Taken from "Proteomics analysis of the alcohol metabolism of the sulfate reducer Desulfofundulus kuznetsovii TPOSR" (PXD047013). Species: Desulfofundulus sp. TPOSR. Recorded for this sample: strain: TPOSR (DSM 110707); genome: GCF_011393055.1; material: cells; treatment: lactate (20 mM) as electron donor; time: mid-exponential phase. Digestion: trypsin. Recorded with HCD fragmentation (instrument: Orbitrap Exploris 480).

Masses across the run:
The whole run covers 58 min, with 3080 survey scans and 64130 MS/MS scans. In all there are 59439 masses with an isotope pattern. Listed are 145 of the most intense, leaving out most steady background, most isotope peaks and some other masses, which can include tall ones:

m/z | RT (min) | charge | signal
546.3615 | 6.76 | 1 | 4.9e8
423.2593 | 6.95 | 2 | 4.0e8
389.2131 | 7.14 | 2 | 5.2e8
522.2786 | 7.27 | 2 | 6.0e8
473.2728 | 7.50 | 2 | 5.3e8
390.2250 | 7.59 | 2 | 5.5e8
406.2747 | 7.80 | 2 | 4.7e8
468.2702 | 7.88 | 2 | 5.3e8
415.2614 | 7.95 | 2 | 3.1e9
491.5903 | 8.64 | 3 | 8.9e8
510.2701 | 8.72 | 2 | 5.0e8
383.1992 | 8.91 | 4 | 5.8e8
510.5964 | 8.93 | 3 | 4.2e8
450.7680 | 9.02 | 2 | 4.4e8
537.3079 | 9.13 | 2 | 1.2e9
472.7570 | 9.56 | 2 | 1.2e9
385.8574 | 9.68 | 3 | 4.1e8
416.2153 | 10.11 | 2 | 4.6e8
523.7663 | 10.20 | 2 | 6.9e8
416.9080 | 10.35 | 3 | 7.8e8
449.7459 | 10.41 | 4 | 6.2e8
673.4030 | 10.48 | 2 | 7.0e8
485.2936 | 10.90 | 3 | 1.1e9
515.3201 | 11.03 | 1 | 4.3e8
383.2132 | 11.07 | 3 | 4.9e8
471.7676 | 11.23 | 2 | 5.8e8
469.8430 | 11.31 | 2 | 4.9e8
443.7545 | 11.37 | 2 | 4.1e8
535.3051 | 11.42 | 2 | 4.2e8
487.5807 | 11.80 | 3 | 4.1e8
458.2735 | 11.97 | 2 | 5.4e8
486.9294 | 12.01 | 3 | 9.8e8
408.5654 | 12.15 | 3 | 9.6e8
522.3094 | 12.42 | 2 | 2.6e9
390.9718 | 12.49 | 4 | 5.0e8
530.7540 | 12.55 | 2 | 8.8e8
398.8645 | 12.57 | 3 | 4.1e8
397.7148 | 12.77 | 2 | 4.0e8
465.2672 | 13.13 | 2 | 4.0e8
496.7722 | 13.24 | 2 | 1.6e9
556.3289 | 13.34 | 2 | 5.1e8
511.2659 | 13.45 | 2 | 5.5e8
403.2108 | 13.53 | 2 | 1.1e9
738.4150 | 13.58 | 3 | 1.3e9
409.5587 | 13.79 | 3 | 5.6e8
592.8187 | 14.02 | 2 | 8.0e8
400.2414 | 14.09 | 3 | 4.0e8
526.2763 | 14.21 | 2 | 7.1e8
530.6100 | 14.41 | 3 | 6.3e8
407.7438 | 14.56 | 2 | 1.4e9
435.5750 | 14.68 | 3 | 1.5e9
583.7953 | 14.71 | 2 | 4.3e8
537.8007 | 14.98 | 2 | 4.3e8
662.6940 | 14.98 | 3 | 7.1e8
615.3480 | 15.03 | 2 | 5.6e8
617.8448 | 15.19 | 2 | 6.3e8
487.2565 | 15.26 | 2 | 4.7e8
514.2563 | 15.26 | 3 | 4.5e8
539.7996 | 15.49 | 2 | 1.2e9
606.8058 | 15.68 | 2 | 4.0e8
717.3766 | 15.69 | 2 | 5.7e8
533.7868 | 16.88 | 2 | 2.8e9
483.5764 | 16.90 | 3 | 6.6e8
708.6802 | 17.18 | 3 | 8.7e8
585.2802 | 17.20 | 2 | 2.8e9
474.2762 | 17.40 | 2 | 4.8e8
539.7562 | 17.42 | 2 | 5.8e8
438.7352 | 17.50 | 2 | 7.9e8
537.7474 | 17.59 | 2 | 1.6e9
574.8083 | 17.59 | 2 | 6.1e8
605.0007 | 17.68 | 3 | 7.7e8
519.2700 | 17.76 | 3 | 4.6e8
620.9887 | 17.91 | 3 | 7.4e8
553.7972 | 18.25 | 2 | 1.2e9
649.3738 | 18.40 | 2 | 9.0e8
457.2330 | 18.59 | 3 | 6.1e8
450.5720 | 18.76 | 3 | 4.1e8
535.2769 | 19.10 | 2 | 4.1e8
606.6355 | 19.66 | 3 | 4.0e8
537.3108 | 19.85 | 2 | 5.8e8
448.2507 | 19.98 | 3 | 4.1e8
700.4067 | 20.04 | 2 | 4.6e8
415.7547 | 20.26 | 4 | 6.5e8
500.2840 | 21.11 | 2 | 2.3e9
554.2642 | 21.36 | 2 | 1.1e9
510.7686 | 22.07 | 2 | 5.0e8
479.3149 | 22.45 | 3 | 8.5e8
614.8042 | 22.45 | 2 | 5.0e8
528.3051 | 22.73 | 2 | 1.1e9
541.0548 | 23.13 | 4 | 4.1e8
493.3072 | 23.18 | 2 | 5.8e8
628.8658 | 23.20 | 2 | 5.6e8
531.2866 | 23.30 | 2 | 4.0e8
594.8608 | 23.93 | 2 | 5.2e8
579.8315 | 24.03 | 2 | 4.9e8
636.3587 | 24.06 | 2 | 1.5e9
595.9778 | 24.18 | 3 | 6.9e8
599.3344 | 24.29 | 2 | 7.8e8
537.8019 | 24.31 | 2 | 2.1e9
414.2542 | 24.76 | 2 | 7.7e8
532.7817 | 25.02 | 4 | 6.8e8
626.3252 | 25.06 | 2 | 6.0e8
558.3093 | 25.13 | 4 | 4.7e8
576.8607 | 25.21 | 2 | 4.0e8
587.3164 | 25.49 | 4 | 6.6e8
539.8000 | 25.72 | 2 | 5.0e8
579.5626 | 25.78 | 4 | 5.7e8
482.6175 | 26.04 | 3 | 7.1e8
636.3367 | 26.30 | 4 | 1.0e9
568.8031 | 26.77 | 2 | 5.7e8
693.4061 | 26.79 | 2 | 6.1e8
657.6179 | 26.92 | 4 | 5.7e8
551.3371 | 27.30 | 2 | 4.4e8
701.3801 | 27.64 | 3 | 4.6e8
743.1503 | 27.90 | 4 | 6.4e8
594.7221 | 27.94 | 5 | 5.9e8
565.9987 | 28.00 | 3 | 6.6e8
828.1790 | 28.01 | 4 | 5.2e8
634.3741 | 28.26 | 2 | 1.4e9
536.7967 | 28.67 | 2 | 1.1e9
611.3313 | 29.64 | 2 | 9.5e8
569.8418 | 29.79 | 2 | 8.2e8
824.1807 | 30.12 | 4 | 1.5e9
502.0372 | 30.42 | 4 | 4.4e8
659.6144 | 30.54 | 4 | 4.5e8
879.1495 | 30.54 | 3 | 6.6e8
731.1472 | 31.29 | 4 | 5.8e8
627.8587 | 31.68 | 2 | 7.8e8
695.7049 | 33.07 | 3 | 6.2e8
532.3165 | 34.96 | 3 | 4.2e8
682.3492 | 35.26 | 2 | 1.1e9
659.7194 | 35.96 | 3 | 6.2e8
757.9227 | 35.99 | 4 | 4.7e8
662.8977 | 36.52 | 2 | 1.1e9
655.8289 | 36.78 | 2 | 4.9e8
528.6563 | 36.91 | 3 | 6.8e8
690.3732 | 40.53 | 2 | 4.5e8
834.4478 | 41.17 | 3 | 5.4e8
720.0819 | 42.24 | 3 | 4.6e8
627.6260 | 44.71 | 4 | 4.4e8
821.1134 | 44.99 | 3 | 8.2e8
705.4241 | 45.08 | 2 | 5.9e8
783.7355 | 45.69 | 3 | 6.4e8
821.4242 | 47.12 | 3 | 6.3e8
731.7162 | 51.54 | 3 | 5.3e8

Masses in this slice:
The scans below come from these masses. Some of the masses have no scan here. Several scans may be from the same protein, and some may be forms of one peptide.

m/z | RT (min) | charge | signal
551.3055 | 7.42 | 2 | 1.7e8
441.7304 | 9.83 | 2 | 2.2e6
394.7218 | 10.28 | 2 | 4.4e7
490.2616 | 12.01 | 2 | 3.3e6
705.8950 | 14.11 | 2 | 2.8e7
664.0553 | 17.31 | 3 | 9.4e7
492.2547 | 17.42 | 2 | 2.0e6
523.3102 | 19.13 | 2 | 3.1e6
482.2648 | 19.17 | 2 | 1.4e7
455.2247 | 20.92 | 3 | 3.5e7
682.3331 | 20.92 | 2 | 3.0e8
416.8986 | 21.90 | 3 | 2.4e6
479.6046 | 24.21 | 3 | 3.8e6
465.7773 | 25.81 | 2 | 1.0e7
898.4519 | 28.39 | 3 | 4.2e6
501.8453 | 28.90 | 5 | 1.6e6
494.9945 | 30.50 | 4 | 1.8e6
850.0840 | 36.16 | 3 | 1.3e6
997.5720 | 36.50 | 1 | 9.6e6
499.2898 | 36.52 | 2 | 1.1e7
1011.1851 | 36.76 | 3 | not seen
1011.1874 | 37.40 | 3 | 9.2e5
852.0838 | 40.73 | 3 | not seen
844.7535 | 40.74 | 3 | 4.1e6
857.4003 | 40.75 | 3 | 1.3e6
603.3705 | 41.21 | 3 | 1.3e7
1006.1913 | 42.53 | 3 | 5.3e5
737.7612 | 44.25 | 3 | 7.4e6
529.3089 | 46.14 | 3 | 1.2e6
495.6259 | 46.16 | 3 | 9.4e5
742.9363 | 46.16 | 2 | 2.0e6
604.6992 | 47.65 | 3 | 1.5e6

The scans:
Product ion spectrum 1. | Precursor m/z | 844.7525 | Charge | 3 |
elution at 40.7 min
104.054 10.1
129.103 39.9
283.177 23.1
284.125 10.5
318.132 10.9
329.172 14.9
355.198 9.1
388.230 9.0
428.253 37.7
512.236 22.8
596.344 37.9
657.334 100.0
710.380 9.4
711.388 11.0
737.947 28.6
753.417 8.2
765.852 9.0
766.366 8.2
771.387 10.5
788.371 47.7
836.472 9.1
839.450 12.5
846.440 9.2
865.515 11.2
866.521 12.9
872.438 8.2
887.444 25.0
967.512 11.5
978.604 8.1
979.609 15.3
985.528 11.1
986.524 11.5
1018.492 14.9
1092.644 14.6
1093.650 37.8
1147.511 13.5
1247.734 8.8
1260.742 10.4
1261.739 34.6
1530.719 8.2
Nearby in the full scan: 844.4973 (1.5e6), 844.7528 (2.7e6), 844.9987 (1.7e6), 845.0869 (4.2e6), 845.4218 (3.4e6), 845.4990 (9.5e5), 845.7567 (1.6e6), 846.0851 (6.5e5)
What each peak is: 388.230 is y3, 657.334 is y6, 329.172 is y6++, 788.371 is y7, 887.444 is y8, 1018.492 is y9, 1147.511 is y10, 872.438 is y16++, 318.132 is b3, 771.387 is b8-H2O, 985.528 is b10-H2O, 284.125 is PEG internal, 512.236 is PEGVE internal, 104.054 is immonium M, 986.524 is b10-H2O 13C
Proposed sequence: TTDVTGTITLPEGVEMVMPGDNVR, 90%

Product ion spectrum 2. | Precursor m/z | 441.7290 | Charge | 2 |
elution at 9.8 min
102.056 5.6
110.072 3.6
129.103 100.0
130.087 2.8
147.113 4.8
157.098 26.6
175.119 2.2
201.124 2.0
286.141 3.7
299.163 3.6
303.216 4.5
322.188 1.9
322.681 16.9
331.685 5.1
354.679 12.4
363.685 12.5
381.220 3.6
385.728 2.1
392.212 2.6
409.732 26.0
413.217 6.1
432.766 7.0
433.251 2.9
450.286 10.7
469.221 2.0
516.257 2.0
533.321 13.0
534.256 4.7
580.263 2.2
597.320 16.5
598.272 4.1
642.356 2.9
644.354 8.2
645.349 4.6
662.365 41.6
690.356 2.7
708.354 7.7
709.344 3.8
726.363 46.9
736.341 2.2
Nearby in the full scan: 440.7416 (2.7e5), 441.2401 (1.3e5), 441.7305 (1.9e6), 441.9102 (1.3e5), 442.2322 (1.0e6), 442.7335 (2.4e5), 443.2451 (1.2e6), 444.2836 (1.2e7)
What each peak is: 147.113 is y1, 303.216 is y2, 450.286 is y3, 597.320 is y4, 299.163 is y4++, 726.363 is y5, 363.685 is y5++, 413.217 is y6++, 157.098 is b2, 286.141 is b3, 736.341 is b6, 130.087 is y1-NH3, 533.321 is y4-CH4SO, 662.365 is y5-CH4SO, 708.354 is y5-H2O, 709.344 is y5-NH3, 331.685 is y5-CH4SO++, 354.679 is y5-H2O++, 381.220 is y6-CH4SO++, 129.103 is a2, 409.732 is precursor-CH4SO++, 102.056 is immonium E
Proposed sequence: GVEM[Oxidation]FRK, 99%

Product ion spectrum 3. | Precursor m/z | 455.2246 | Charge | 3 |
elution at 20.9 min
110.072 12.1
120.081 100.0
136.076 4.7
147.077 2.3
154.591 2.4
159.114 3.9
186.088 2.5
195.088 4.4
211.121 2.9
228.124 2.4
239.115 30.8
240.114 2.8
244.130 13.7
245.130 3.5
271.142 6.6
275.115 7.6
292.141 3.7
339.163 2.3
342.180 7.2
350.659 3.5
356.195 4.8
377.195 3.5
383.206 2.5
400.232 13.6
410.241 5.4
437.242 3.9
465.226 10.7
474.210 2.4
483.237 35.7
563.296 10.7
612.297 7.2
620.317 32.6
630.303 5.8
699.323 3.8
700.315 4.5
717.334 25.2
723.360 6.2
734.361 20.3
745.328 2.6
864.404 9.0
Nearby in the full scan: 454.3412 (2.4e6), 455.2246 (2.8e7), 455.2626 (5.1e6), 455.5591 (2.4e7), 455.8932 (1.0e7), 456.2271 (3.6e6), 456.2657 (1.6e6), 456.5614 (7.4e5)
What each peak is: 147.077 is y1, 244.130 is y2, 400.232 is y3, 563.296 is y4, 620.317 is y5, 734.361 is y6, 239.115 is b2, 483.237 is b4, 630.303 is b5, 383.206 is y3-NH3, 717.334 is y6-NH3, 864.404 is y7-NH3, 465.226 is b4-H2O, 612.297 is b5-H2O, 474.210 is b8-NH3++, 211.121 is a2, 245.130 is PF internal, 377.195 is GYR internal, 110.072 is immonium H, 120.081 is immonium F, 136.076 is immonium Y
Proposed sequence: HTPFFNGYRPQ, 99%

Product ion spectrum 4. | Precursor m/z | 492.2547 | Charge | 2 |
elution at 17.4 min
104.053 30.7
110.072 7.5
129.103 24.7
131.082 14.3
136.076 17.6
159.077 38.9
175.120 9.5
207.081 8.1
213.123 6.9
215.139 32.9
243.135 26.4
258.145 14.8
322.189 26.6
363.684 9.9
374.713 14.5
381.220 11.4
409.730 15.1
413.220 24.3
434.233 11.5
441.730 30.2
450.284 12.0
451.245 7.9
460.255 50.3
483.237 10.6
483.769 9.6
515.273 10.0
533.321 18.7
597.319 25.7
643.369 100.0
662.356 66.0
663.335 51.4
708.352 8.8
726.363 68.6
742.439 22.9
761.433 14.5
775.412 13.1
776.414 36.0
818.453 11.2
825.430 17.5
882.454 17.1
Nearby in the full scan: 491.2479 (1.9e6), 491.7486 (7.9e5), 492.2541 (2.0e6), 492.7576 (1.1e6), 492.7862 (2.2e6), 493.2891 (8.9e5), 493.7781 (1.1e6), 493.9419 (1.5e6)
Compared with scan 2, the neutral mass is about 101.05 Da heavier. Shared peaks include that scan's y3, y4, y5, y5++ and y6++. Moved by the same mass: that scan's b2 to 258.145 (b3 here).
What each peak is: 450.284 is y3, 597.319 is y4, 726.363 is y5, 363.684 is y5++, 825.430 is y6, 413.220 is y6++, 882.454 is y7, 441.730 is y7++, 159.077 is b2, 258.145 is b3, 129.103 is y1-H2O, 533.321 is y4-CH4SO, 708.352 is y5-H2O, 761.433 is y6-CH4SO, 381.220 is y6-CH4SO++, 818.453 is y7-CH4SO, 409.730 is y7-CH4SO++, 131.082 is a2, 460.255 is precursor-CH4SO++, 104.053 is immonium M
Proposed sequence: TGVEM[Oxidation]FRK, 99%

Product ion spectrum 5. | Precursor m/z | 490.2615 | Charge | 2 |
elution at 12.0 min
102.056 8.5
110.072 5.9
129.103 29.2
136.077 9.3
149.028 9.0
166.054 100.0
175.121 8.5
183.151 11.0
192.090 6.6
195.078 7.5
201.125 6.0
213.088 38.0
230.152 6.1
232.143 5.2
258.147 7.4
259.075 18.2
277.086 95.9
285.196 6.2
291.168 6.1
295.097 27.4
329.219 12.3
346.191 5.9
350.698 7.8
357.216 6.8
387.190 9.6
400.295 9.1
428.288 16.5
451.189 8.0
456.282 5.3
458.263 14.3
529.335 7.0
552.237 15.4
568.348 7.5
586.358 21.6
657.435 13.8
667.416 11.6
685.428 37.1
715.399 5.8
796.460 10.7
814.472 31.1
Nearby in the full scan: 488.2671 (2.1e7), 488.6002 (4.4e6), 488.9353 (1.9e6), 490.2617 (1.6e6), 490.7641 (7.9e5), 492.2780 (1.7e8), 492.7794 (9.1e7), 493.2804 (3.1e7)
What each peak is: 166.054 is y1, 295.097 is y2, 451.189 is y4, 552.237 is y5, 230.152 is b2, 329.219 is b3, 428.288 is b4, 529.335 is b5, 586.358 is b6, 685.428 is b7, 814.472 is b8, 277.086 is y2-H2O, 387.190 is y4-CH4SO, 568.348 is b6-H2O, 667.416 is b7-H2O, 796.460 is b8-H2O, 400.295 is a4, 657.435 is a7, 458.263 is precursor-CH4SO++, 201.125 is TV internal, 258.147 is VTG internal, 357.216 is VVTG internal, 102.056 is immonium E
Proposed sequence: KTVVTGVEM[Oxidation], 99%

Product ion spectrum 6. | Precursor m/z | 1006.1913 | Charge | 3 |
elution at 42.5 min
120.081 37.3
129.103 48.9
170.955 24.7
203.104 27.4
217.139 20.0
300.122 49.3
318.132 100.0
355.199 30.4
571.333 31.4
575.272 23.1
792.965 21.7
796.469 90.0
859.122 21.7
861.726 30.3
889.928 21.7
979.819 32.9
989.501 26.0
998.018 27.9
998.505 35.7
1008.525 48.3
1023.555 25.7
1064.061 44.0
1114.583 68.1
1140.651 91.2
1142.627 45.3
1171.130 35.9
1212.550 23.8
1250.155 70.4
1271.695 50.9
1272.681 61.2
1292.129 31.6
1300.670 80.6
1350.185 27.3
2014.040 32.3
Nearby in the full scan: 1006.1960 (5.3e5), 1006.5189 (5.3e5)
What each peak is: nothing assigned
Proposed sequence: none found

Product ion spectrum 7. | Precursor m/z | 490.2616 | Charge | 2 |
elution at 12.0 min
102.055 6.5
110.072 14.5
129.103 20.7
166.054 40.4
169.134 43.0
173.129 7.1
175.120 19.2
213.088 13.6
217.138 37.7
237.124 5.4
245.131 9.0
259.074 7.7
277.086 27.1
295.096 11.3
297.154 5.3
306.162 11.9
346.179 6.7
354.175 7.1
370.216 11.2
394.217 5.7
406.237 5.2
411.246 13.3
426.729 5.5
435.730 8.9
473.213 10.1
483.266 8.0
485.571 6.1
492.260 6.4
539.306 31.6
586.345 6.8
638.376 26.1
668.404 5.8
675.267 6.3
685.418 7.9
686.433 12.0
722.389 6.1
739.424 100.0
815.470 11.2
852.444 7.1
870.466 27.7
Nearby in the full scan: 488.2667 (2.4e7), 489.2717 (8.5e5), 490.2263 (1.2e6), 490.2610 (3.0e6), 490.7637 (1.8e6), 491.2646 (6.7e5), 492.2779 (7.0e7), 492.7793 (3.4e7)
Same precursor as scan 5 and at about the same time. Recurring here: that scan's b6, b7, y1 and y2.
What each peak is: 166.054 is y1, 295.096 is y2, 586.345 is b6, 685.418 is b7, 277.086 is y2-H2O, 668.404 is b7-NH3, 102.055 is immonium E
Proposed sequence: KTVVTGVEM[Oxidation], 65%; or anything else, 35%

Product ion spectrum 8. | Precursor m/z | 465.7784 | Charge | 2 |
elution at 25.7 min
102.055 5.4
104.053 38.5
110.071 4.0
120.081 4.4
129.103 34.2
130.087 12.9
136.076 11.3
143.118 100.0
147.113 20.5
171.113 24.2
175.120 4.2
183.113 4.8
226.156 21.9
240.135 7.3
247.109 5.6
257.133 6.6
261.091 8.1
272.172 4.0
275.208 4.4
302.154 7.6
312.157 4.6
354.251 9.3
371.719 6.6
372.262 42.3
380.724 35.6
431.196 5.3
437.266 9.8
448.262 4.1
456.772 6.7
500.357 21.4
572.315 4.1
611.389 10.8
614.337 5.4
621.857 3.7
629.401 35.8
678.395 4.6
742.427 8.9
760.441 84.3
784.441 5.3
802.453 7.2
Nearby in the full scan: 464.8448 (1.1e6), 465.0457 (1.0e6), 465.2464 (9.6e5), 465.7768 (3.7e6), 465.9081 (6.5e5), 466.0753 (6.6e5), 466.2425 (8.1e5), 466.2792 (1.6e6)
What each peak is: 147.113 is y1, 275.208 is y2, 372.262 is y3, 500.357 is y4, 629.401 is y5, 760.441 is y6, 380.724 is y6++, 437.266 is y7++, 171.113 is b2, 302.154 is b3, 431.196 is b4, 784.441 is b7, 129.103 is y1-H2O, 130.087 is y1-NH3, 354.251 is y3-H2O, 611.389 is y5-H2O, 742.427 is y6-H2O, 371.719 is y6-H2O++, 143.118 is a2, 456.772 is precursor-H2O++, 226.156 is KP internal, 261.091 is ME internal, 102.055 is immonium E, 104.053 is immonium M
Proposed sequence: GLMEKPKK, 99%

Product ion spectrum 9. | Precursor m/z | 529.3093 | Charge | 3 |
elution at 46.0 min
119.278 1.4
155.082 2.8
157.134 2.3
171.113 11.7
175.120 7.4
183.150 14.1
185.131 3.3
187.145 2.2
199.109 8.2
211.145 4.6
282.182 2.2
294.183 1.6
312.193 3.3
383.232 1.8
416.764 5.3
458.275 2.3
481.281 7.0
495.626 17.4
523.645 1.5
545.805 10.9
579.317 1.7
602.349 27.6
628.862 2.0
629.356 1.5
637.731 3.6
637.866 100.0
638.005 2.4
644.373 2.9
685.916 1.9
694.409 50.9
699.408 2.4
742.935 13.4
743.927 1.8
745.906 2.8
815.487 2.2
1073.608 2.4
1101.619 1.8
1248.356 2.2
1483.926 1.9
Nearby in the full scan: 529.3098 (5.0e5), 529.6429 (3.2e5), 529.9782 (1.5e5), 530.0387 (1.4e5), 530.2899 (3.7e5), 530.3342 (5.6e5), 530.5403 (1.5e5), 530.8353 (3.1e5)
What each peak is: 175.120 is y1, 416.764 is y7++, 481.281 is y8++, 545.805 is y9++, 602.349 is y10++, 637.866 is y11++, 694.409 is y12++, 742.935 is y13++, 495.626 is y13+++, 199.109 is b2, 312.193 is b3, 383.232 is b4, 815.487 is y7-NH3, 628.862 is y11-H2O++, 629.356 is y11-NH3++, 294.183 is b3-H2O, 171.113 is a2, 157.134 is IA-CO internal, 183.150 is PI-CO internal, 185.131 is IA internal, 211.145 is PI internal, 282.182 is PIA internal
Proposed sequence: TPIAIEEGLRFAIR, 99%

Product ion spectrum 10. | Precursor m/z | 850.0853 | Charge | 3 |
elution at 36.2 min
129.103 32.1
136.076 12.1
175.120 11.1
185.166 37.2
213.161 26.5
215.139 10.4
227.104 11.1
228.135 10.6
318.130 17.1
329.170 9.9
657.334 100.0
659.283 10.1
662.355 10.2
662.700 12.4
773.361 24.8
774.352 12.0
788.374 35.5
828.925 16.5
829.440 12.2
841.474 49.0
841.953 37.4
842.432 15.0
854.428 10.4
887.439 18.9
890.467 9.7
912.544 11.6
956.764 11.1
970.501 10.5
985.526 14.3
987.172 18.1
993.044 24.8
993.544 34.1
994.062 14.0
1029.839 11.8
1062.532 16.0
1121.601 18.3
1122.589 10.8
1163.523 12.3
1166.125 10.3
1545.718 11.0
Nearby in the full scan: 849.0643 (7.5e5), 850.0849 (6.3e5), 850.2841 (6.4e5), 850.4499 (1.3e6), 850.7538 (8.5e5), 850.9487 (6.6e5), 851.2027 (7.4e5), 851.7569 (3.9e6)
Relative to scan 1, the neutral mass is about 16.00 Da heavier. Recurring here: that scan's b3, y6, y6++, y7 and y8. Moved by the same mass: that scan's y10 to 1163.523.
What each peak is: 175.120 is y1, 657.334 is y6, 329.170 is y6++, 788.374 is y7, 887.439 is y8, 1163.523 is y10, 1545.718 is y14, 773.361 is y14++, 318.130 is b3, 985.526 is b10-H2O
Proposed sequence: TTDVTGTITLPEGVEM[Oxidation]VMPGDNVR, 90%

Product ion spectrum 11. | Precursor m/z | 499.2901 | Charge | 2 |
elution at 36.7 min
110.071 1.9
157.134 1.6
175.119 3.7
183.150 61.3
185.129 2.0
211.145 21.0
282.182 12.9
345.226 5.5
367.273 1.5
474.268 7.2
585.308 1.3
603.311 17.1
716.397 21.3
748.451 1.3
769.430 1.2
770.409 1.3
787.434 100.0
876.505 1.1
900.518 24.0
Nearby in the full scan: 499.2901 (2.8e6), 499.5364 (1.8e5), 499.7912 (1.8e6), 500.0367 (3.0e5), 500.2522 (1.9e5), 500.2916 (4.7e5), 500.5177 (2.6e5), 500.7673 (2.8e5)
What each peak is: 175.119 is y1, 345.226 is y3, 474.268 is y4, 603.311 is y5, 716.397 is y6, 787.434 is y7, 900.518 is y8, 211.145 is b2, 282.182 is b3, 769.430 is y7-H2O, 770.409 is y7-NH3, 183.150 is a2, 157.134 is IA-CO internal, 185.129 is IA internal
Proposed sequence: PIAIEEGLR, 85%; or PLALEEVAR, 10%

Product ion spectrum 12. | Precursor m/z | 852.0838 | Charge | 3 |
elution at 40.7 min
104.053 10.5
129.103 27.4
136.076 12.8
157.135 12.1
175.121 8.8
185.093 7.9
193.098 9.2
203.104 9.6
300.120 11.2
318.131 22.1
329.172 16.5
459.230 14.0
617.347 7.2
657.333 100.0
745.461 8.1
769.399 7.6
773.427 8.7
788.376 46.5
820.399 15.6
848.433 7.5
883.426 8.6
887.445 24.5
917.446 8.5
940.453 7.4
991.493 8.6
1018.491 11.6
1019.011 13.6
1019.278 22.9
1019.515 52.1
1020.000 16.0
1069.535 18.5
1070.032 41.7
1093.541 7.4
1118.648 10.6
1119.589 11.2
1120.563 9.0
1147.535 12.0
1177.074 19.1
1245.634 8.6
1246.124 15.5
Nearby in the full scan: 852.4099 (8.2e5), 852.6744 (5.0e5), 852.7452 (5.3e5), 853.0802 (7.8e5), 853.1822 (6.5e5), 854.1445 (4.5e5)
What each peak is: 175.121 is y1, 657.333 is y6, 329.172 is y6++, 788.376 is y7, 887.445 is y8, 1018.491 is y9, 1147.535 is y10, 883.426 is y16++, 1019.011 is y19++, 1069.535 is y20++, 203.104 is b2, 318.131 is b3, 185.093 is b2-H2O, 300.120 is b3-H2O, 459.230 is VEMV internal, 104.053 is immonium M, 1070.032 is y20++ 13C
Proposed sequence: TTDVTGTITLPEGVEMVMPGDNVR plus a sodium ion in place of a proton (+21.982 Da), site not determined, 40%; or anything else, 60%

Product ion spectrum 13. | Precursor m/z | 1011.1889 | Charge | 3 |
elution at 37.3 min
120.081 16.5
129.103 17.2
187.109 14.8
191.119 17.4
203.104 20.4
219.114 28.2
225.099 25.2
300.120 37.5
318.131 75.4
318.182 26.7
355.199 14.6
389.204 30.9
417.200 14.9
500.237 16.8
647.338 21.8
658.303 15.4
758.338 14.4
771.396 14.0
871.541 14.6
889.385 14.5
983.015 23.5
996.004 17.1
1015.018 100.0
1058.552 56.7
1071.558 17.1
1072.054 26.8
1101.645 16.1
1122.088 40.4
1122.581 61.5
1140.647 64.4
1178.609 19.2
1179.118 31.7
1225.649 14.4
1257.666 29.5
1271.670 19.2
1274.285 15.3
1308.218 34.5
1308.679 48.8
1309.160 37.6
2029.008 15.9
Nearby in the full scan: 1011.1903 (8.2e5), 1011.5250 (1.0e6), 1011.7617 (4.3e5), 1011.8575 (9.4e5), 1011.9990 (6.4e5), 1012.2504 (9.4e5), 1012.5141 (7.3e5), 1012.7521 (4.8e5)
Relative to scan 10, the neutral mass is about 483.31 Da heavier. Recurring here: that scan's b3. Moved by the same mass, divided by the ion's charge: that scan's y6 to 1140.647 (y10 here), y7 to 1271.670 (y11 here), y14 to 2029.008 (y18 here), y14++ to 1015.018 (y18++ here).
What each peak is: 871.541 is y7, 1140.647 is y10, 1271.670 is y11, 2029.008 is y18, 1015.018 is y18++, 1071.558 is y19++, 1122.088 is y20++, 1178.609 is y21++, 1257.666 is y23++, 203.104 is b2, 318.131 is b3, 417.200 is b4, 129.103 is y1-H2O, 983.015 is y18-CH4SO++, 300.120 is b3-H2O, 500.237 is b5-H2O, 658.303 is b7-H2O, 771.396 is b8-H2O, 389.204 is a4, 1072.054 is y19++ 13C, 1122.581 is y20++ 13C, 1179.118 is y21++ 13C
Proposed sequence: TTDVTGTITLPEGVEM[Oxidation]VMPGDNVRLEIK, 80%; or TTDVTGTITLPEGVEMVM[Oxidation]PGDNVRLEIK, 10%

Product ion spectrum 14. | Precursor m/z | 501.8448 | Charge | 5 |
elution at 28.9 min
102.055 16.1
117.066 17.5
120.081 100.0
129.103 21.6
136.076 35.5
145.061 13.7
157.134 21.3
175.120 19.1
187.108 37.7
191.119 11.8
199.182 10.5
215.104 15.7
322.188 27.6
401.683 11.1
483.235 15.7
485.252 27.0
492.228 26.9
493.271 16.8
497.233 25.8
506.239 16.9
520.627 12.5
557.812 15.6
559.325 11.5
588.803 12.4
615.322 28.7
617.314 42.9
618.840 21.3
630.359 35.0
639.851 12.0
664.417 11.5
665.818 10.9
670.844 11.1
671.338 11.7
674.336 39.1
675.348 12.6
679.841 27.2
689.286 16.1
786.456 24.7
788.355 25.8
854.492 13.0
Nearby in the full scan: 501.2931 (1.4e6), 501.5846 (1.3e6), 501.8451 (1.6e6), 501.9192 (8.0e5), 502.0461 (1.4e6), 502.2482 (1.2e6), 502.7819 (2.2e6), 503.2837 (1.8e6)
What each peak is: 175.120 is y1, 322.188 is y2, 485.252 is y3, 588.803 is y8++, 617.314 is y9++, 674.336 is y10++, 506.239 is b9++, 665.818 is y10-NH3++, 497.233 is b9-H2O++, 102.055 is a1, 483.235 is HTPF internal, 120.081 is immonium F, 136.076 is immonium Y
Proposed sequence: EEGGRHTPFFNGYRPQFYFR, 90%

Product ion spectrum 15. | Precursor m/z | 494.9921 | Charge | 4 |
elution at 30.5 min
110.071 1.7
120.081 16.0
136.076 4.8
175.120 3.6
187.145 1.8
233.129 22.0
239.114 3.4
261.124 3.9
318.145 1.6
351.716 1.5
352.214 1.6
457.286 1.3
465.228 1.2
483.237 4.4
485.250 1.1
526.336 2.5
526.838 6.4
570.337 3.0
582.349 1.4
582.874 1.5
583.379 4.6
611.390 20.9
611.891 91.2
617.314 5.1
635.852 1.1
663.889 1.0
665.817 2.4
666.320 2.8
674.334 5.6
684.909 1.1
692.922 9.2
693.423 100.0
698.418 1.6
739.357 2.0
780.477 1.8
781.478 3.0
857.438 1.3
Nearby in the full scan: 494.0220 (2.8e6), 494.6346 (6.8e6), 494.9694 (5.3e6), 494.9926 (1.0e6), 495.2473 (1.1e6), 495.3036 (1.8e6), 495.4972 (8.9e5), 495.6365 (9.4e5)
Relative to scan 14, this peptide measures about 528.25 Da lighter. Recurring here: that scan's y1, y3, y9++ and y10++.
What each peak is: 175.120 is y1, 485.250 is y3, 857.438 is y6, 617.314 is y9++, 674.334 is y10++, 239.114 is b2, 483.237 is b4, 665.817 is y10-NH3++, 739.357 is y11-NH3++, 465.228 is b4-H2O, 110.071 is immonium H, 120.081 is immonium F, 136.076 is immonium Y, 666.320 is y10-NH3++ 13C
Proposed sequence: HTPFFNGYRPQFYFR, 90%

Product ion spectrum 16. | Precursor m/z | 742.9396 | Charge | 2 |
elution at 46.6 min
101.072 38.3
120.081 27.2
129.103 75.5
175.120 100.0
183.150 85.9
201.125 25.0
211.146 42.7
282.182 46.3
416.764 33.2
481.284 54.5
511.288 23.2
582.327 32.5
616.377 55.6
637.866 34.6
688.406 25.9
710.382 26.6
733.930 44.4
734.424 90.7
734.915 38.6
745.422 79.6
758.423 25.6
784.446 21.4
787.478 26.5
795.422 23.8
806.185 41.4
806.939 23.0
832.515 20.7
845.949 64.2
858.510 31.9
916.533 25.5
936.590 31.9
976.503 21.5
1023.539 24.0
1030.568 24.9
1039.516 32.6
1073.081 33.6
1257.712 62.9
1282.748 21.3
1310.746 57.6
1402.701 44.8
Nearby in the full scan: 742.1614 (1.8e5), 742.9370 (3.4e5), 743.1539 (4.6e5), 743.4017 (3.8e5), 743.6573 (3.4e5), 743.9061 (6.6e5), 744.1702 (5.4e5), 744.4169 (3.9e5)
Against scan 9, this peptide measures about 101.04 Da lighter. The two peak together, so the shorter may have broken off the longer in the ion source. Recurring here: scan 9's y1, y7++, y8++ and y11++. Moved by the same mass: that scan's b3 to 211.146 (b2 here), b4 to 282.182 (b3 here).
What each peak is: 175.120 is y1, 832.515 is y7, 416.764 is y7++, 481.284 is y8++, 637.866 is y11++, 211.146 is b2, 282.182 is b3, 710.382 is b7, 1310.746 is b12, 1257.712 is y11-NH3, 183.150 is a2, 1282.748 is a12, 733.930 is precursor-H2O++, 734.424 is precursor-NH3++, 120.081 is immonium F
Proposed sequence: PIAIEEGLRFAIR, 99%

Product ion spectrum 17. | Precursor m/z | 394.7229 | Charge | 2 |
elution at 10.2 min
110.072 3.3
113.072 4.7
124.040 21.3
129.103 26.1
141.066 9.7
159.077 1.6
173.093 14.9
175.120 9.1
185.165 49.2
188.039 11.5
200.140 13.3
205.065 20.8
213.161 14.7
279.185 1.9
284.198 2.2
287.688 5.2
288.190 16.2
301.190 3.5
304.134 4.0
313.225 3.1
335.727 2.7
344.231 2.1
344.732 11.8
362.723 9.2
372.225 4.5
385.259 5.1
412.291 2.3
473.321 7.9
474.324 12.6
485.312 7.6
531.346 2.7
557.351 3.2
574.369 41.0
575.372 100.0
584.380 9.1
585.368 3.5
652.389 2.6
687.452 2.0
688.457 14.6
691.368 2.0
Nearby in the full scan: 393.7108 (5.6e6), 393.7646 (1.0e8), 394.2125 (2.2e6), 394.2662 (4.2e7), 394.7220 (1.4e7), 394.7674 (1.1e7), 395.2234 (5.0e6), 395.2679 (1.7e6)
What each peak is: 173.093 is y2, 301.190 is y3, 372.225 is y4, 485.312 is y5, 584.380 is y6, 205.065 is b2, 304.134 is b3, 141.066 is b2-CH4SO, 362.723 is precursor-CH4SO++
Proposed sequence: GM[Oxidation]VLAKPG, 90%

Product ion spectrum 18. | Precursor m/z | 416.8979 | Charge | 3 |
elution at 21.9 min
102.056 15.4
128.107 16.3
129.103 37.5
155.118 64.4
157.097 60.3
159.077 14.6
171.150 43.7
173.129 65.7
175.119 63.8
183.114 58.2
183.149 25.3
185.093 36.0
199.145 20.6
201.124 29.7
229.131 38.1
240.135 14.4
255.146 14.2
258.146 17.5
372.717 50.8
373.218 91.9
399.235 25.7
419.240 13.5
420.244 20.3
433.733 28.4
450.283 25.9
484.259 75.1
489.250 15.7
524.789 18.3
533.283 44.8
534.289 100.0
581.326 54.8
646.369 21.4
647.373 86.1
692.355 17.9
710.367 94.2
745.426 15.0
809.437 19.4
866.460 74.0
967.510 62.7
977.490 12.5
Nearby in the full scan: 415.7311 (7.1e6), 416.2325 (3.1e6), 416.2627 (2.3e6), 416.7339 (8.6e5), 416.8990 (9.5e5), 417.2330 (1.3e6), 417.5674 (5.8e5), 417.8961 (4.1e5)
What each peak is: nothing assigned
Proposed sequence: no peptide assigned

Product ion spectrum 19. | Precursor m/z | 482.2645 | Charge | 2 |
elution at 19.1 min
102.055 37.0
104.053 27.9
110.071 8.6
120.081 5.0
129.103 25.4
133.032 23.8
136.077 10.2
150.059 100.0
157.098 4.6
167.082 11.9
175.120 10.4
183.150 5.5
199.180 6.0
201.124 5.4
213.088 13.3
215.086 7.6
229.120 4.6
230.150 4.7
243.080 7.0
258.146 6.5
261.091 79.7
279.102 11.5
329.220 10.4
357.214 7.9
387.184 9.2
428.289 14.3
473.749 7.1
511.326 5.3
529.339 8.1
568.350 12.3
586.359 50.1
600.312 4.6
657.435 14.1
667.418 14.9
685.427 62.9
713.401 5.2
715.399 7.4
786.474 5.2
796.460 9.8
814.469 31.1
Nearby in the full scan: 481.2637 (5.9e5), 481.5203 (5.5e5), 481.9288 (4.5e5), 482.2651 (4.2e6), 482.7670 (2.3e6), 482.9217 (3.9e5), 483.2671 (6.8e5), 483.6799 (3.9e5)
Compared with scan 5, the neutral mass is about 15.99 Da lighter. Shared peaks include that scan's b2, b3, b4, b5, b6, b7 and b8. Moved by the same mass: scan 5's y1 to 150.059, y2 to 279.102.
What each peak is: 150.059 is y1, 279.102 is y2, 230.150 is b2, 329.220 is b3, 428.289 is b4, 529.339 is b5, 586.359 is b6, 685.427 is b7, 814.469 is b8, 261.091 is y2-H2O, 511.326 is b5-H2O, 568.350 is b6-H2O, 667.418 is b7-H2O, 796.460 is b8-H2O, 657.435 is a7, 786.474 is a8, 473.749 is precursor-NH3++, 129.103 is GV-CO internal, 157.098 is GV internal, 201.124 is TV internal, 229.120 is VE internal, 258.146 is VTG internal, 357.214 is VVTG internal, 102.055 is immonium E, 104.053 is immonium M
Proposed sequence: KTVVTGVEM, 99%

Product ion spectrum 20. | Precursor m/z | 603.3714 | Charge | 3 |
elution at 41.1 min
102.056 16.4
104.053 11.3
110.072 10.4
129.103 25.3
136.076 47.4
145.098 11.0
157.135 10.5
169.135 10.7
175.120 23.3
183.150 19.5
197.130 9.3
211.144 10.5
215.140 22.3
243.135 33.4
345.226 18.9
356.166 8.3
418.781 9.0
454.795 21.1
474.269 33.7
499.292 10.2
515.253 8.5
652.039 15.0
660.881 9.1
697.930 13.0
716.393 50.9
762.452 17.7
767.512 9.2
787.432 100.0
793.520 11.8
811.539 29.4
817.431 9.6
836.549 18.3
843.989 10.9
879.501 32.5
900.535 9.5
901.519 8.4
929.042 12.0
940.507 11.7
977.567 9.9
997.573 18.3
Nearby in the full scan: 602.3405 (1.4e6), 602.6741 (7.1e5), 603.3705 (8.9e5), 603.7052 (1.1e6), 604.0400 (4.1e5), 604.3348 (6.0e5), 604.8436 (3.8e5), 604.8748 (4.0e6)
Relative to scan 11, the neutral mass is about 810.53 Da heavier. Shared peaks include scan 11's y1, y3, y4, y6 and y7.
What each peak is: 175.120 is y1, 345.226 is y3, 474.269 is y4, 716.393 is y6, 787.432 is y7, 997.573 is y9, 499.292 is y9++, 243.135 is b2, 811.539 is b7, 454.795 is b8++, 793.520 is b7-H2O, 215.140 is a2, 183.150 is PI-CO internal, 211.144 is PI internal, 102.056 is immonium E
Proposed sequence: LEIKLITPIAIEEGLR, 99%

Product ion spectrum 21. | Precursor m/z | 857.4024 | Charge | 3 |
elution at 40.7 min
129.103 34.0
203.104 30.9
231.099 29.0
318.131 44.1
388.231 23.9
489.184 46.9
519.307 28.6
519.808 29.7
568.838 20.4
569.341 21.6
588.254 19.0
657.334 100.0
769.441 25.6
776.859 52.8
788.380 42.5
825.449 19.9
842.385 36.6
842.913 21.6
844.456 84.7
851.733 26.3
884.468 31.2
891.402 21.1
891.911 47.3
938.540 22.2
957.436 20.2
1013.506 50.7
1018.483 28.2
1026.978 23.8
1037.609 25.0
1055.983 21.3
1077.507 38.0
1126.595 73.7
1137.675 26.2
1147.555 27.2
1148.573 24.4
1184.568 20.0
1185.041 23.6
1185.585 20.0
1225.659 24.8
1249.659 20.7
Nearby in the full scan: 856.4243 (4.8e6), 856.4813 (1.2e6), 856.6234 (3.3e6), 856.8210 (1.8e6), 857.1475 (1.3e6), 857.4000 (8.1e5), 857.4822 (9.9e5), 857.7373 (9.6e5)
What each peak is: 388.231 is y3, 657.334 is y6, 788.380 is y7, 1018.483 is y9, 891.402 is y16++, 1026.978 is y19++, 1077.507 is y20++, 1184.568 is y22++, 203.104 is b2, 318.131 is b3, 851.733 is precursor-NH3+++
Proposed sequence: TTDVTGTITLPEGVEMVMPGDNVR + a potassium ion in place of a proton (+37.956 Da) (site open), 40%; or anything else, 60%

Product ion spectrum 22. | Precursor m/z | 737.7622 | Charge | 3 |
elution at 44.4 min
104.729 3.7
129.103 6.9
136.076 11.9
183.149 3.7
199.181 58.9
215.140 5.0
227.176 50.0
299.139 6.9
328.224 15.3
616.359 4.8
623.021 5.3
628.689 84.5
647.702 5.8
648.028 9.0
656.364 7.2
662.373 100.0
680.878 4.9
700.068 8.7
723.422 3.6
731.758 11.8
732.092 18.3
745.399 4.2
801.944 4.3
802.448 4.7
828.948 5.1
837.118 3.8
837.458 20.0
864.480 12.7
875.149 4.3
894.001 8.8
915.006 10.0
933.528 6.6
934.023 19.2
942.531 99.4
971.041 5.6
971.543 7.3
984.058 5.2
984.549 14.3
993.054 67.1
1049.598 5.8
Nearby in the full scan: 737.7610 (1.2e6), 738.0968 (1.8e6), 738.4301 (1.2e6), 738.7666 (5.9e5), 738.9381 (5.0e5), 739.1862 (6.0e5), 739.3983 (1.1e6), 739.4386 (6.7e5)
What each peak is: 616.359 is y11++, 680.878 is y12++, 745.399 is y13++, 801.944 is y14++, 837.458 is y15++, 894.001 is y16++, 942.531 is y17++, 628.689 is y17+++, 993.054 is y18++, 662.373 is y18+++, 1049.598 is y19++, 700.068 is y19+++, 227.176 is b2, 328.224 is b3, 828.948 is y15-NH3++, 933.528 is y17-H2O++, 934.023 is y17-NH3++, 984.058 is y18-H2O++, 984.549 is y18-NH3++, 199.181 is a2, 731.758 is precursor-H2O+++, 732.092 is precursor-NH3+++, 215.140 is IT internal, 802.448 is y14++ 13C
Proposed sequence: LITPIAIEEGLRFAIREGGR, 90%

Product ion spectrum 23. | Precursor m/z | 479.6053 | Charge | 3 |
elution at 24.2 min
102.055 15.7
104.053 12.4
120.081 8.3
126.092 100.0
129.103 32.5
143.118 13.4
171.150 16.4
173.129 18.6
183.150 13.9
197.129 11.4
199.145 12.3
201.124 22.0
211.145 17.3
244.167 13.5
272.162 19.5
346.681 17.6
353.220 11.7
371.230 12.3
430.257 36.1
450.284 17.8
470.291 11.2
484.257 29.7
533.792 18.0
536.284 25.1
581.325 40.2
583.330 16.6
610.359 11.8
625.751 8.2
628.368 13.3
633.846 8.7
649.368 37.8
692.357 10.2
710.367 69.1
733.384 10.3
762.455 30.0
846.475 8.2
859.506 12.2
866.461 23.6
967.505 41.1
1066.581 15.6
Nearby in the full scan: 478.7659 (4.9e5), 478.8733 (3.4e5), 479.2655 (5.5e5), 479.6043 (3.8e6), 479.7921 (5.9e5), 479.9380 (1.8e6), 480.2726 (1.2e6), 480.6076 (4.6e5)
What each peak is: 450.284 is y3, 581.325 is y4, 710.367 is y5, 866.461 is y7, 967.505 is y8, 484.257 is y8++, 1066.581 is y9, 533.792 is y9++, 583.330 is y10++, 633.846 is y11++, 272.162 is b2, 371.230 is b3, 628.368 is b6, 129.103 is y1-H2O, 692.357 is y5-H2O, 346.681 is y5-H2O++, 353.220 is b3-H2O, 610.359 is b6-H2O, 143.118 is a1, 244.167 is a2, 171.150 is VV-CO internal, 173.129 is TV-CO internal, 199.145 is VV internal, 201.124 is TV internal, 102.055 is immonium E, 104.053 is immonium M, 120.081 is immonium F, 126.092 is immonium K(ac)-NH3
Proposed sequence: K[Acetyl]TVVTGVEMFRK, 90%; or [Acetyl]-KTVVTGVEMFRK, 10%

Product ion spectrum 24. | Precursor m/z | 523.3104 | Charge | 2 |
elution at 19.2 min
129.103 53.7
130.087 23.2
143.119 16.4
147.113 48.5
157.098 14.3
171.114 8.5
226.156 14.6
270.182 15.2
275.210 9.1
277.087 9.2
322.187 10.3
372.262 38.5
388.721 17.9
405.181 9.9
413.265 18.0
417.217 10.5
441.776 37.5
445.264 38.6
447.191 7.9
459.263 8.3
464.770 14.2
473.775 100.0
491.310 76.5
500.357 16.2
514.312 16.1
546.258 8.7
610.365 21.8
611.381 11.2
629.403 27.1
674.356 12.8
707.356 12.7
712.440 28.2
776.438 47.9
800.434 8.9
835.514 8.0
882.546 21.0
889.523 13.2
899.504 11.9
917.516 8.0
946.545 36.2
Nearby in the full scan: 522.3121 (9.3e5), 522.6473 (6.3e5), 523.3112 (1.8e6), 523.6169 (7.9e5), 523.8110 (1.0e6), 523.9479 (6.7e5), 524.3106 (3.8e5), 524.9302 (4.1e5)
Against scan 8, the neutral mass is about 115.06 Da heavier. Recurring here: that scan's y1, y2, y3, y4 and y5. Shifted by that mass: scan 8's b3 to 417.217 (b4 here), b4 to 546.258 (b5 here), b7 to 899.504 (b8 here).
What each peak is: 147.113 is y1, 275.210 is y2, 372.262 is y3, 500.357 is y4, 629.403 is y5, 776.438 is y6, 388.721 is y6++, 889.523 is y7, 445.264 is y7++, 946.545 is y8, 473.775 is y8++, 157.098 is b2, 270.182 is b3, 417.217 is b4, 546.258 is b5, 674.356 is b6, 899.504 is b8, 130.087 is y1-NH3, 712.440 is y6-CH4SO, 413.265 is y7-CH4SO++, 882.546 is y8-CH4SO, 441.776 is y8-CH4SO++, 464.770 is y8-H2O++, 129.103 is a2, 491.310 is precursor-CH4SO++, 143.119 is GL-CO internal, 171.114 is GL internal, 226.156 is KP internal, 277.087 is M[Oxidation]E internal, 405.181 is M[Oxidation]EK internal, 447.191 is GLM[Oxidation]E internal
Proposed sequence: VGLM[Oxidation]EKPKK, 99%

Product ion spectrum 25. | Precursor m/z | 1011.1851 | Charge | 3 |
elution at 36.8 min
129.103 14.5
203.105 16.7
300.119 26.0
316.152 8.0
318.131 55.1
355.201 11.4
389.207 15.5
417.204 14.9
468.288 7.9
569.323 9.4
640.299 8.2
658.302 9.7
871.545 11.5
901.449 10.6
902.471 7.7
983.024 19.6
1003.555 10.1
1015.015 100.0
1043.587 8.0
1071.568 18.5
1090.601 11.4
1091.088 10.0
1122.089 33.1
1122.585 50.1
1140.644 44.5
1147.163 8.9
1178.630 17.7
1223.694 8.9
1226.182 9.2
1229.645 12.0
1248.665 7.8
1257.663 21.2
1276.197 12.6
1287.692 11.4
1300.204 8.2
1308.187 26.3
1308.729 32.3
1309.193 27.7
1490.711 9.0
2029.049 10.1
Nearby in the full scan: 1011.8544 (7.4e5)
Compared with scan 10, the neutral mass is about 483.30 Da heavier. Recurring here: that scan's b3. Shifted by that mass, divided by the ion's charge: scan 10's y6 to 1140.644 (y10 here), y14 to 2029.049 (y18 here), y14++ to 1015.015 (y18++ here).
What each peak is: 871.545 is y7, 1043.587 is y9, 1140.644 is y10, 1287.692 is y11, 2029.049 is y18, 1015.015 is y18++, 1071.568 is y19++, 1122.089 is y20++, 1178.630 is y21++, 1257.663 is y23++, 1308.187 is y24++, 203.105 is b2, 318.131 is b3, 417.204 is b4, 1003.555 is b10, 1229.645 is b12, 129.103 is y1-H2O, 1223.694 is y11-CH4SO, 983.024 is y18-CH4SO++, 1248.665 is y23-H2O++, 300.119 is b3-H2O, 658.302 is b7-H2O, 389.207 is a4, 316.152 is TDV internal, 1122.585 is y20++ 13C
Proposed sequence: TTDVTGTITLPEGVEMVM[Oxidation]PGDNVRLEIK, 80%; or TTDVTGTITLPEGVEM[Oxidation]VMPGDNVRLEIK, 10%

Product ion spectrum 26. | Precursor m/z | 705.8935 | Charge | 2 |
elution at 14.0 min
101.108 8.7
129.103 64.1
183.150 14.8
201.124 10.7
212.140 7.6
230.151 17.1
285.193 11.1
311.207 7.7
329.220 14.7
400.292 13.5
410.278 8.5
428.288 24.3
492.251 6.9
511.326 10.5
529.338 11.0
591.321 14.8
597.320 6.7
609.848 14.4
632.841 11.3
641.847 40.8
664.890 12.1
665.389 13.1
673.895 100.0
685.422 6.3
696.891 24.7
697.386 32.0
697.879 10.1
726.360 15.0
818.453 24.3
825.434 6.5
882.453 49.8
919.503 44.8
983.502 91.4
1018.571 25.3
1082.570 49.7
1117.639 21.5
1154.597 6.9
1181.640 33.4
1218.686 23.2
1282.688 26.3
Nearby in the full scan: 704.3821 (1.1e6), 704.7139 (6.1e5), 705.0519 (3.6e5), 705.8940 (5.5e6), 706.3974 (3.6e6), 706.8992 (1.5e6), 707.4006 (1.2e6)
Relative to scan 4, the neutral mass is about 427.28 Da heavier. Recurring here: that scan's y4, y5, y6 and y7. Moved by the same mass: that scan's b3 to 685.422 (b7 here).
What each peak is: 597.320 is y4, 726.360 is y5, 825.434 is y6, 882.453 is y7, 983.502 is y8, 492.251 is y8++, 1082.570 is y9, 1181.640 is y10, 591.321 is y10++, 1282.688 is y11, 641.847 is y11++, 230.151 is b2, 329.220 is b3, 428.288 is b4, 529.338 is b5, 685.422 is b7, 632.841 is b11++, 129.103 is y1-H2O, 818.453 is y7-CH4SO, 919.503 is y8-CH4SO, 1018.571 is y9-CH4SO, 1117.639 is y10-CH4SO, 1218.686 is y11-CH4SO, 609.848 is y11-CH4SO++, 212.140 is b2-H2O, 311.207 is b3-H2O, 410.278 is b4-H2O, 511.326 is b5-H2O, 101.108 is a1, 400.292 is a4, 673.895 is precursor-CH4SO++, 696.891 is precursor-H2O++, 697.386 is precursor-NH3++, 201.124 is TV internal
Proposed sequence: KTVVTGVEM[Oxidation]FRK, 99%

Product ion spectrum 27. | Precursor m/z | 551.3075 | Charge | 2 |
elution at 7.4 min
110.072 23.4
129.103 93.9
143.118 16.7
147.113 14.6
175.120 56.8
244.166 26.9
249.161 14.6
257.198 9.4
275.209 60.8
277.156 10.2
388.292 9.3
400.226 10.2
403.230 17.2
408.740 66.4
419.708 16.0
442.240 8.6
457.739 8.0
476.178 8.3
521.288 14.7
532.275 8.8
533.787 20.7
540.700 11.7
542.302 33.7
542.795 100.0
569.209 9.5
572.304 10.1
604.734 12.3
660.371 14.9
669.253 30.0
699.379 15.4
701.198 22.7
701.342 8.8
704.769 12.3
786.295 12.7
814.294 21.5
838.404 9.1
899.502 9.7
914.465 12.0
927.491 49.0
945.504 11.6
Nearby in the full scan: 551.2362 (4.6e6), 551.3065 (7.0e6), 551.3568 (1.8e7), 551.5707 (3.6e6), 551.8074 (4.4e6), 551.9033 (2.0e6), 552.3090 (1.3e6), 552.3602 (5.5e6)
What each peak is: 175.120 is y1, 403.230 is y3, 532.275 is y4, 660.371 is y5, 408.740 is y6++, 442.240 is b4, 699.379 is b6, 927.491 is b8, 400.226 is y6-NH3++, 914.465 is y7-NH3, 457.739 is y7-NH3++, 277.156 is b5-NH3++, 143.118 is a2, 899.502 is a8, 542.302 is precursor-H2O++, 542.795 is precursor-NH3++
Proposed sequence: GIDRKEVER, 99%

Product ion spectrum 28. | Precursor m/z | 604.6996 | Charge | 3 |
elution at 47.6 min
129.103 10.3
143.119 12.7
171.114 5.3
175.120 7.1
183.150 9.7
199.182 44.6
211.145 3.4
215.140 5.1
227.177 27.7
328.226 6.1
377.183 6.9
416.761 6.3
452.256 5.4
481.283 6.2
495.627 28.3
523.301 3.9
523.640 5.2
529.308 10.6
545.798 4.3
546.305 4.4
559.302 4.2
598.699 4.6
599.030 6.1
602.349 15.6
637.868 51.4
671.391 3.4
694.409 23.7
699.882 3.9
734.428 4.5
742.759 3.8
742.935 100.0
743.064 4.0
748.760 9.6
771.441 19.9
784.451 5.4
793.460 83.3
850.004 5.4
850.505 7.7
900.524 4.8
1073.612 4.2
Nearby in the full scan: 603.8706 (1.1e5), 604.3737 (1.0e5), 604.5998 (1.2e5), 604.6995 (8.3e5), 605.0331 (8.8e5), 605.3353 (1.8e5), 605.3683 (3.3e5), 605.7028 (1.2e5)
Relative to scan 9, the neutral mass is about 226.17 Da heavier. Recurring here: scan 9's y1, y7++, y8++, y10++, y11++, y12++, y13++ and y13+++.
What each peak is: 175.120 is y1, 416.761 is y7++, 481.283 is y8++, 602.349 is y10++, 637.868 is y11++, 694.409 is y12++, 742.935 is y13++, 495.627 is y13+++, 793.460 is y14++, 529.308 is y14+++, 850.004 is y15++, 227.177 is b2, 328.226 is b3, 734.428 is y13-NH3++, 784.451 is y14-H2O++, 199.182 is a2, 598.699 is precursor-H2O+++, 599.030 is precursor-NH3+++, 143.119 is GL-CO internal, 171.114 is GL internal, 183.150 is PI-CO internal, 211.145 is PI internal, 215.140 is IT internal, 850.505 is y15++ 13C
Proposed sequence: LITPIAIEEGLRFAIR, 99%

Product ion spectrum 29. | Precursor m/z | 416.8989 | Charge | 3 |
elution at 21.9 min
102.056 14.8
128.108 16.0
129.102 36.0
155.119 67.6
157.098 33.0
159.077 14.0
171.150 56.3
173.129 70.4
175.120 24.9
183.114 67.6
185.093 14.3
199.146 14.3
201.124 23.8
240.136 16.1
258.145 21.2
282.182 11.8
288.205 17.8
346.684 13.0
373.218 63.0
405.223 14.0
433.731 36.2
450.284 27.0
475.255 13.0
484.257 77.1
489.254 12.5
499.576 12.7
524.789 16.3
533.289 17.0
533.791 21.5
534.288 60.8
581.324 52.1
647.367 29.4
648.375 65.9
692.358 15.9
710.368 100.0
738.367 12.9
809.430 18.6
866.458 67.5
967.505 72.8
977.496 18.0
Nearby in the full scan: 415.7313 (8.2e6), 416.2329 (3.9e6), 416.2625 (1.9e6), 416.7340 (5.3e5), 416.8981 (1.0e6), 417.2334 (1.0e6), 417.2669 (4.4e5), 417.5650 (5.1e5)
Relative to scan 23, the neutral mass is about 188.12 Da lighter. Recurring here: scan 23's y3, y4, y5, y7, y8, y8++ and y9++. Moved by the same mass: scan 23's b3 to 183.114 (b2 here).
What each peak is: 450.284 is y3, 581.324 is y4, 710.368 is y5, 809.430 is y6, 405.223 is y6++, 866.458 is y7, 433.731 is y7++, 967.505 is y8, 484.257 is y8++, 533.791 is y9++, 183.114 is b2, 282.182 is b3, 129.102 is y1-H2O, 692.358 is y5-H2O, 346.684 is y5-H2O++, 475.255 is y8-H2O++, 524.789 is y9-H2O++, 155.119 is a2, 157.098 is GV internal, 159.077 is TG internal, 171.150 is VV-CO internal, 173.129 is VT-CO internal, 199.146 is VV internal, 201.124 is VT internal, 240.136 is VTG-H2O internal, 258.145 is VTG internal, 102.056 is immonium E
Proposed sequence: T[Dehydrated]VVTGVEMFRK, 80%; or anything else, 20%

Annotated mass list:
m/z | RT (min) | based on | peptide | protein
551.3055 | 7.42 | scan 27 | GIDRKEVER | tuf
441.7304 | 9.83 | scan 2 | GVEM[Oxidation]FRK | tuf
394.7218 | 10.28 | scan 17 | GM[Oxidation]VLAKPG | tuf
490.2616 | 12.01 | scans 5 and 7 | KTVVTGVEM[Oxidation] | tuf
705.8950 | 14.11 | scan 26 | KTVVTGVEM[Oxidation]FRK | tuf
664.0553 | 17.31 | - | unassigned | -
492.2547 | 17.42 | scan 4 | TGVEM[Oxidation]FRK | tuf
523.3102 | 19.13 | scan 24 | VGLM[Oxidation]EKPKK | tuf
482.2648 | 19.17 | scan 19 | KTVVTGVEM | tuf
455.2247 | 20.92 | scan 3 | HTPFFNGYRPQ | tuf
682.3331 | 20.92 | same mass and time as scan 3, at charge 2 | HTPFFNGYRPQ | tuf
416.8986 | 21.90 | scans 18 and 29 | T[Dehydrated]VVTGVEMFRK (uncertain) | tuf, if the peptide is right
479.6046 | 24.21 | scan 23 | K[Acetyl]TVVTGVEMFRK (site uncertain) | tuf
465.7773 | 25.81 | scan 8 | GLMEKPKK | tuf
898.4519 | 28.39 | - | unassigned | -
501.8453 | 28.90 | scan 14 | EEGGRHTPFFNGYRPQFYFR | tuf
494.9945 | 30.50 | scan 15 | HTPFFNGYRPQFYFR | tuf
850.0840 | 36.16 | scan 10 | TTDVTGTITLPEGVEM[Oxidation]VMPGDNVR | tuf
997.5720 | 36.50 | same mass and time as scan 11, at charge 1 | PIAIEEGLR | tuf
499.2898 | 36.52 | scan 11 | PIAIEEGLR | tuf
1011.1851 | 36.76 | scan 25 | TTDVTGTITLPEGVEMVM[Oxidation]PGDNVRLEIK (site uncertain) | tuf
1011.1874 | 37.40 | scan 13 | TTDVTGTITLPEGVEM[Oxidation]VMPGDNVRLEIK (site uncertain) | tuf
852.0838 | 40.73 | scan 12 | TTDVTGTITLPEGVEMVMPGDNVR + a sodium ion in place of a proton (+21.982 Da) (site open) (only a guess) | tuf, if the peptide is right
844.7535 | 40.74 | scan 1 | TTDVTGTITLPEGVEMVMPGDNVR | tuf
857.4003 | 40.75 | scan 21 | TTDVTGTITLPEGVEMVMPGDNVR plus a potassium ion in place of a proton (+37.956 Da), site not determined (only a guess) | tuf, if the peptide is right
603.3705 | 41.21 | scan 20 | LEIKLITPIAIEEGLR | tuf
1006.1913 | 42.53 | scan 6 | unassigned | -
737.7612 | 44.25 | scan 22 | LITPIAIEEGLRFAIREGGR | tuf
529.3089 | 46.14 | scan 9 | TPIAIEEGLRFAIR | tuf
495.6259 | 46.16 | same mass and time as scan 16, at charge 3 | PIAIEEGLRFAIR | tuf
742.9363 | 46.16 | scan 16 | PIAIEEGLRFAIR | tuf
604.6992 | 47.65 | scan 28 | LITPIAIEEGLRFAIR | tuf

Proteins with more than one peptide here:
- Scans 1, 2, 3, 4, 5, 8, 9, 10, 11, 13, 14, 15, 16, 17, 19, 20, 22, 23, 24, 25, 26, 27 and 28: 19 peptides of Elongation factor Tu (tuf, A0A1M6M036, Desulfofundulus thermosubterraneus). These scans cover residues 251-270, 287-303 and 321-388 of its 400 residues. Scans 7, 12, 21 and 29 may belong here too.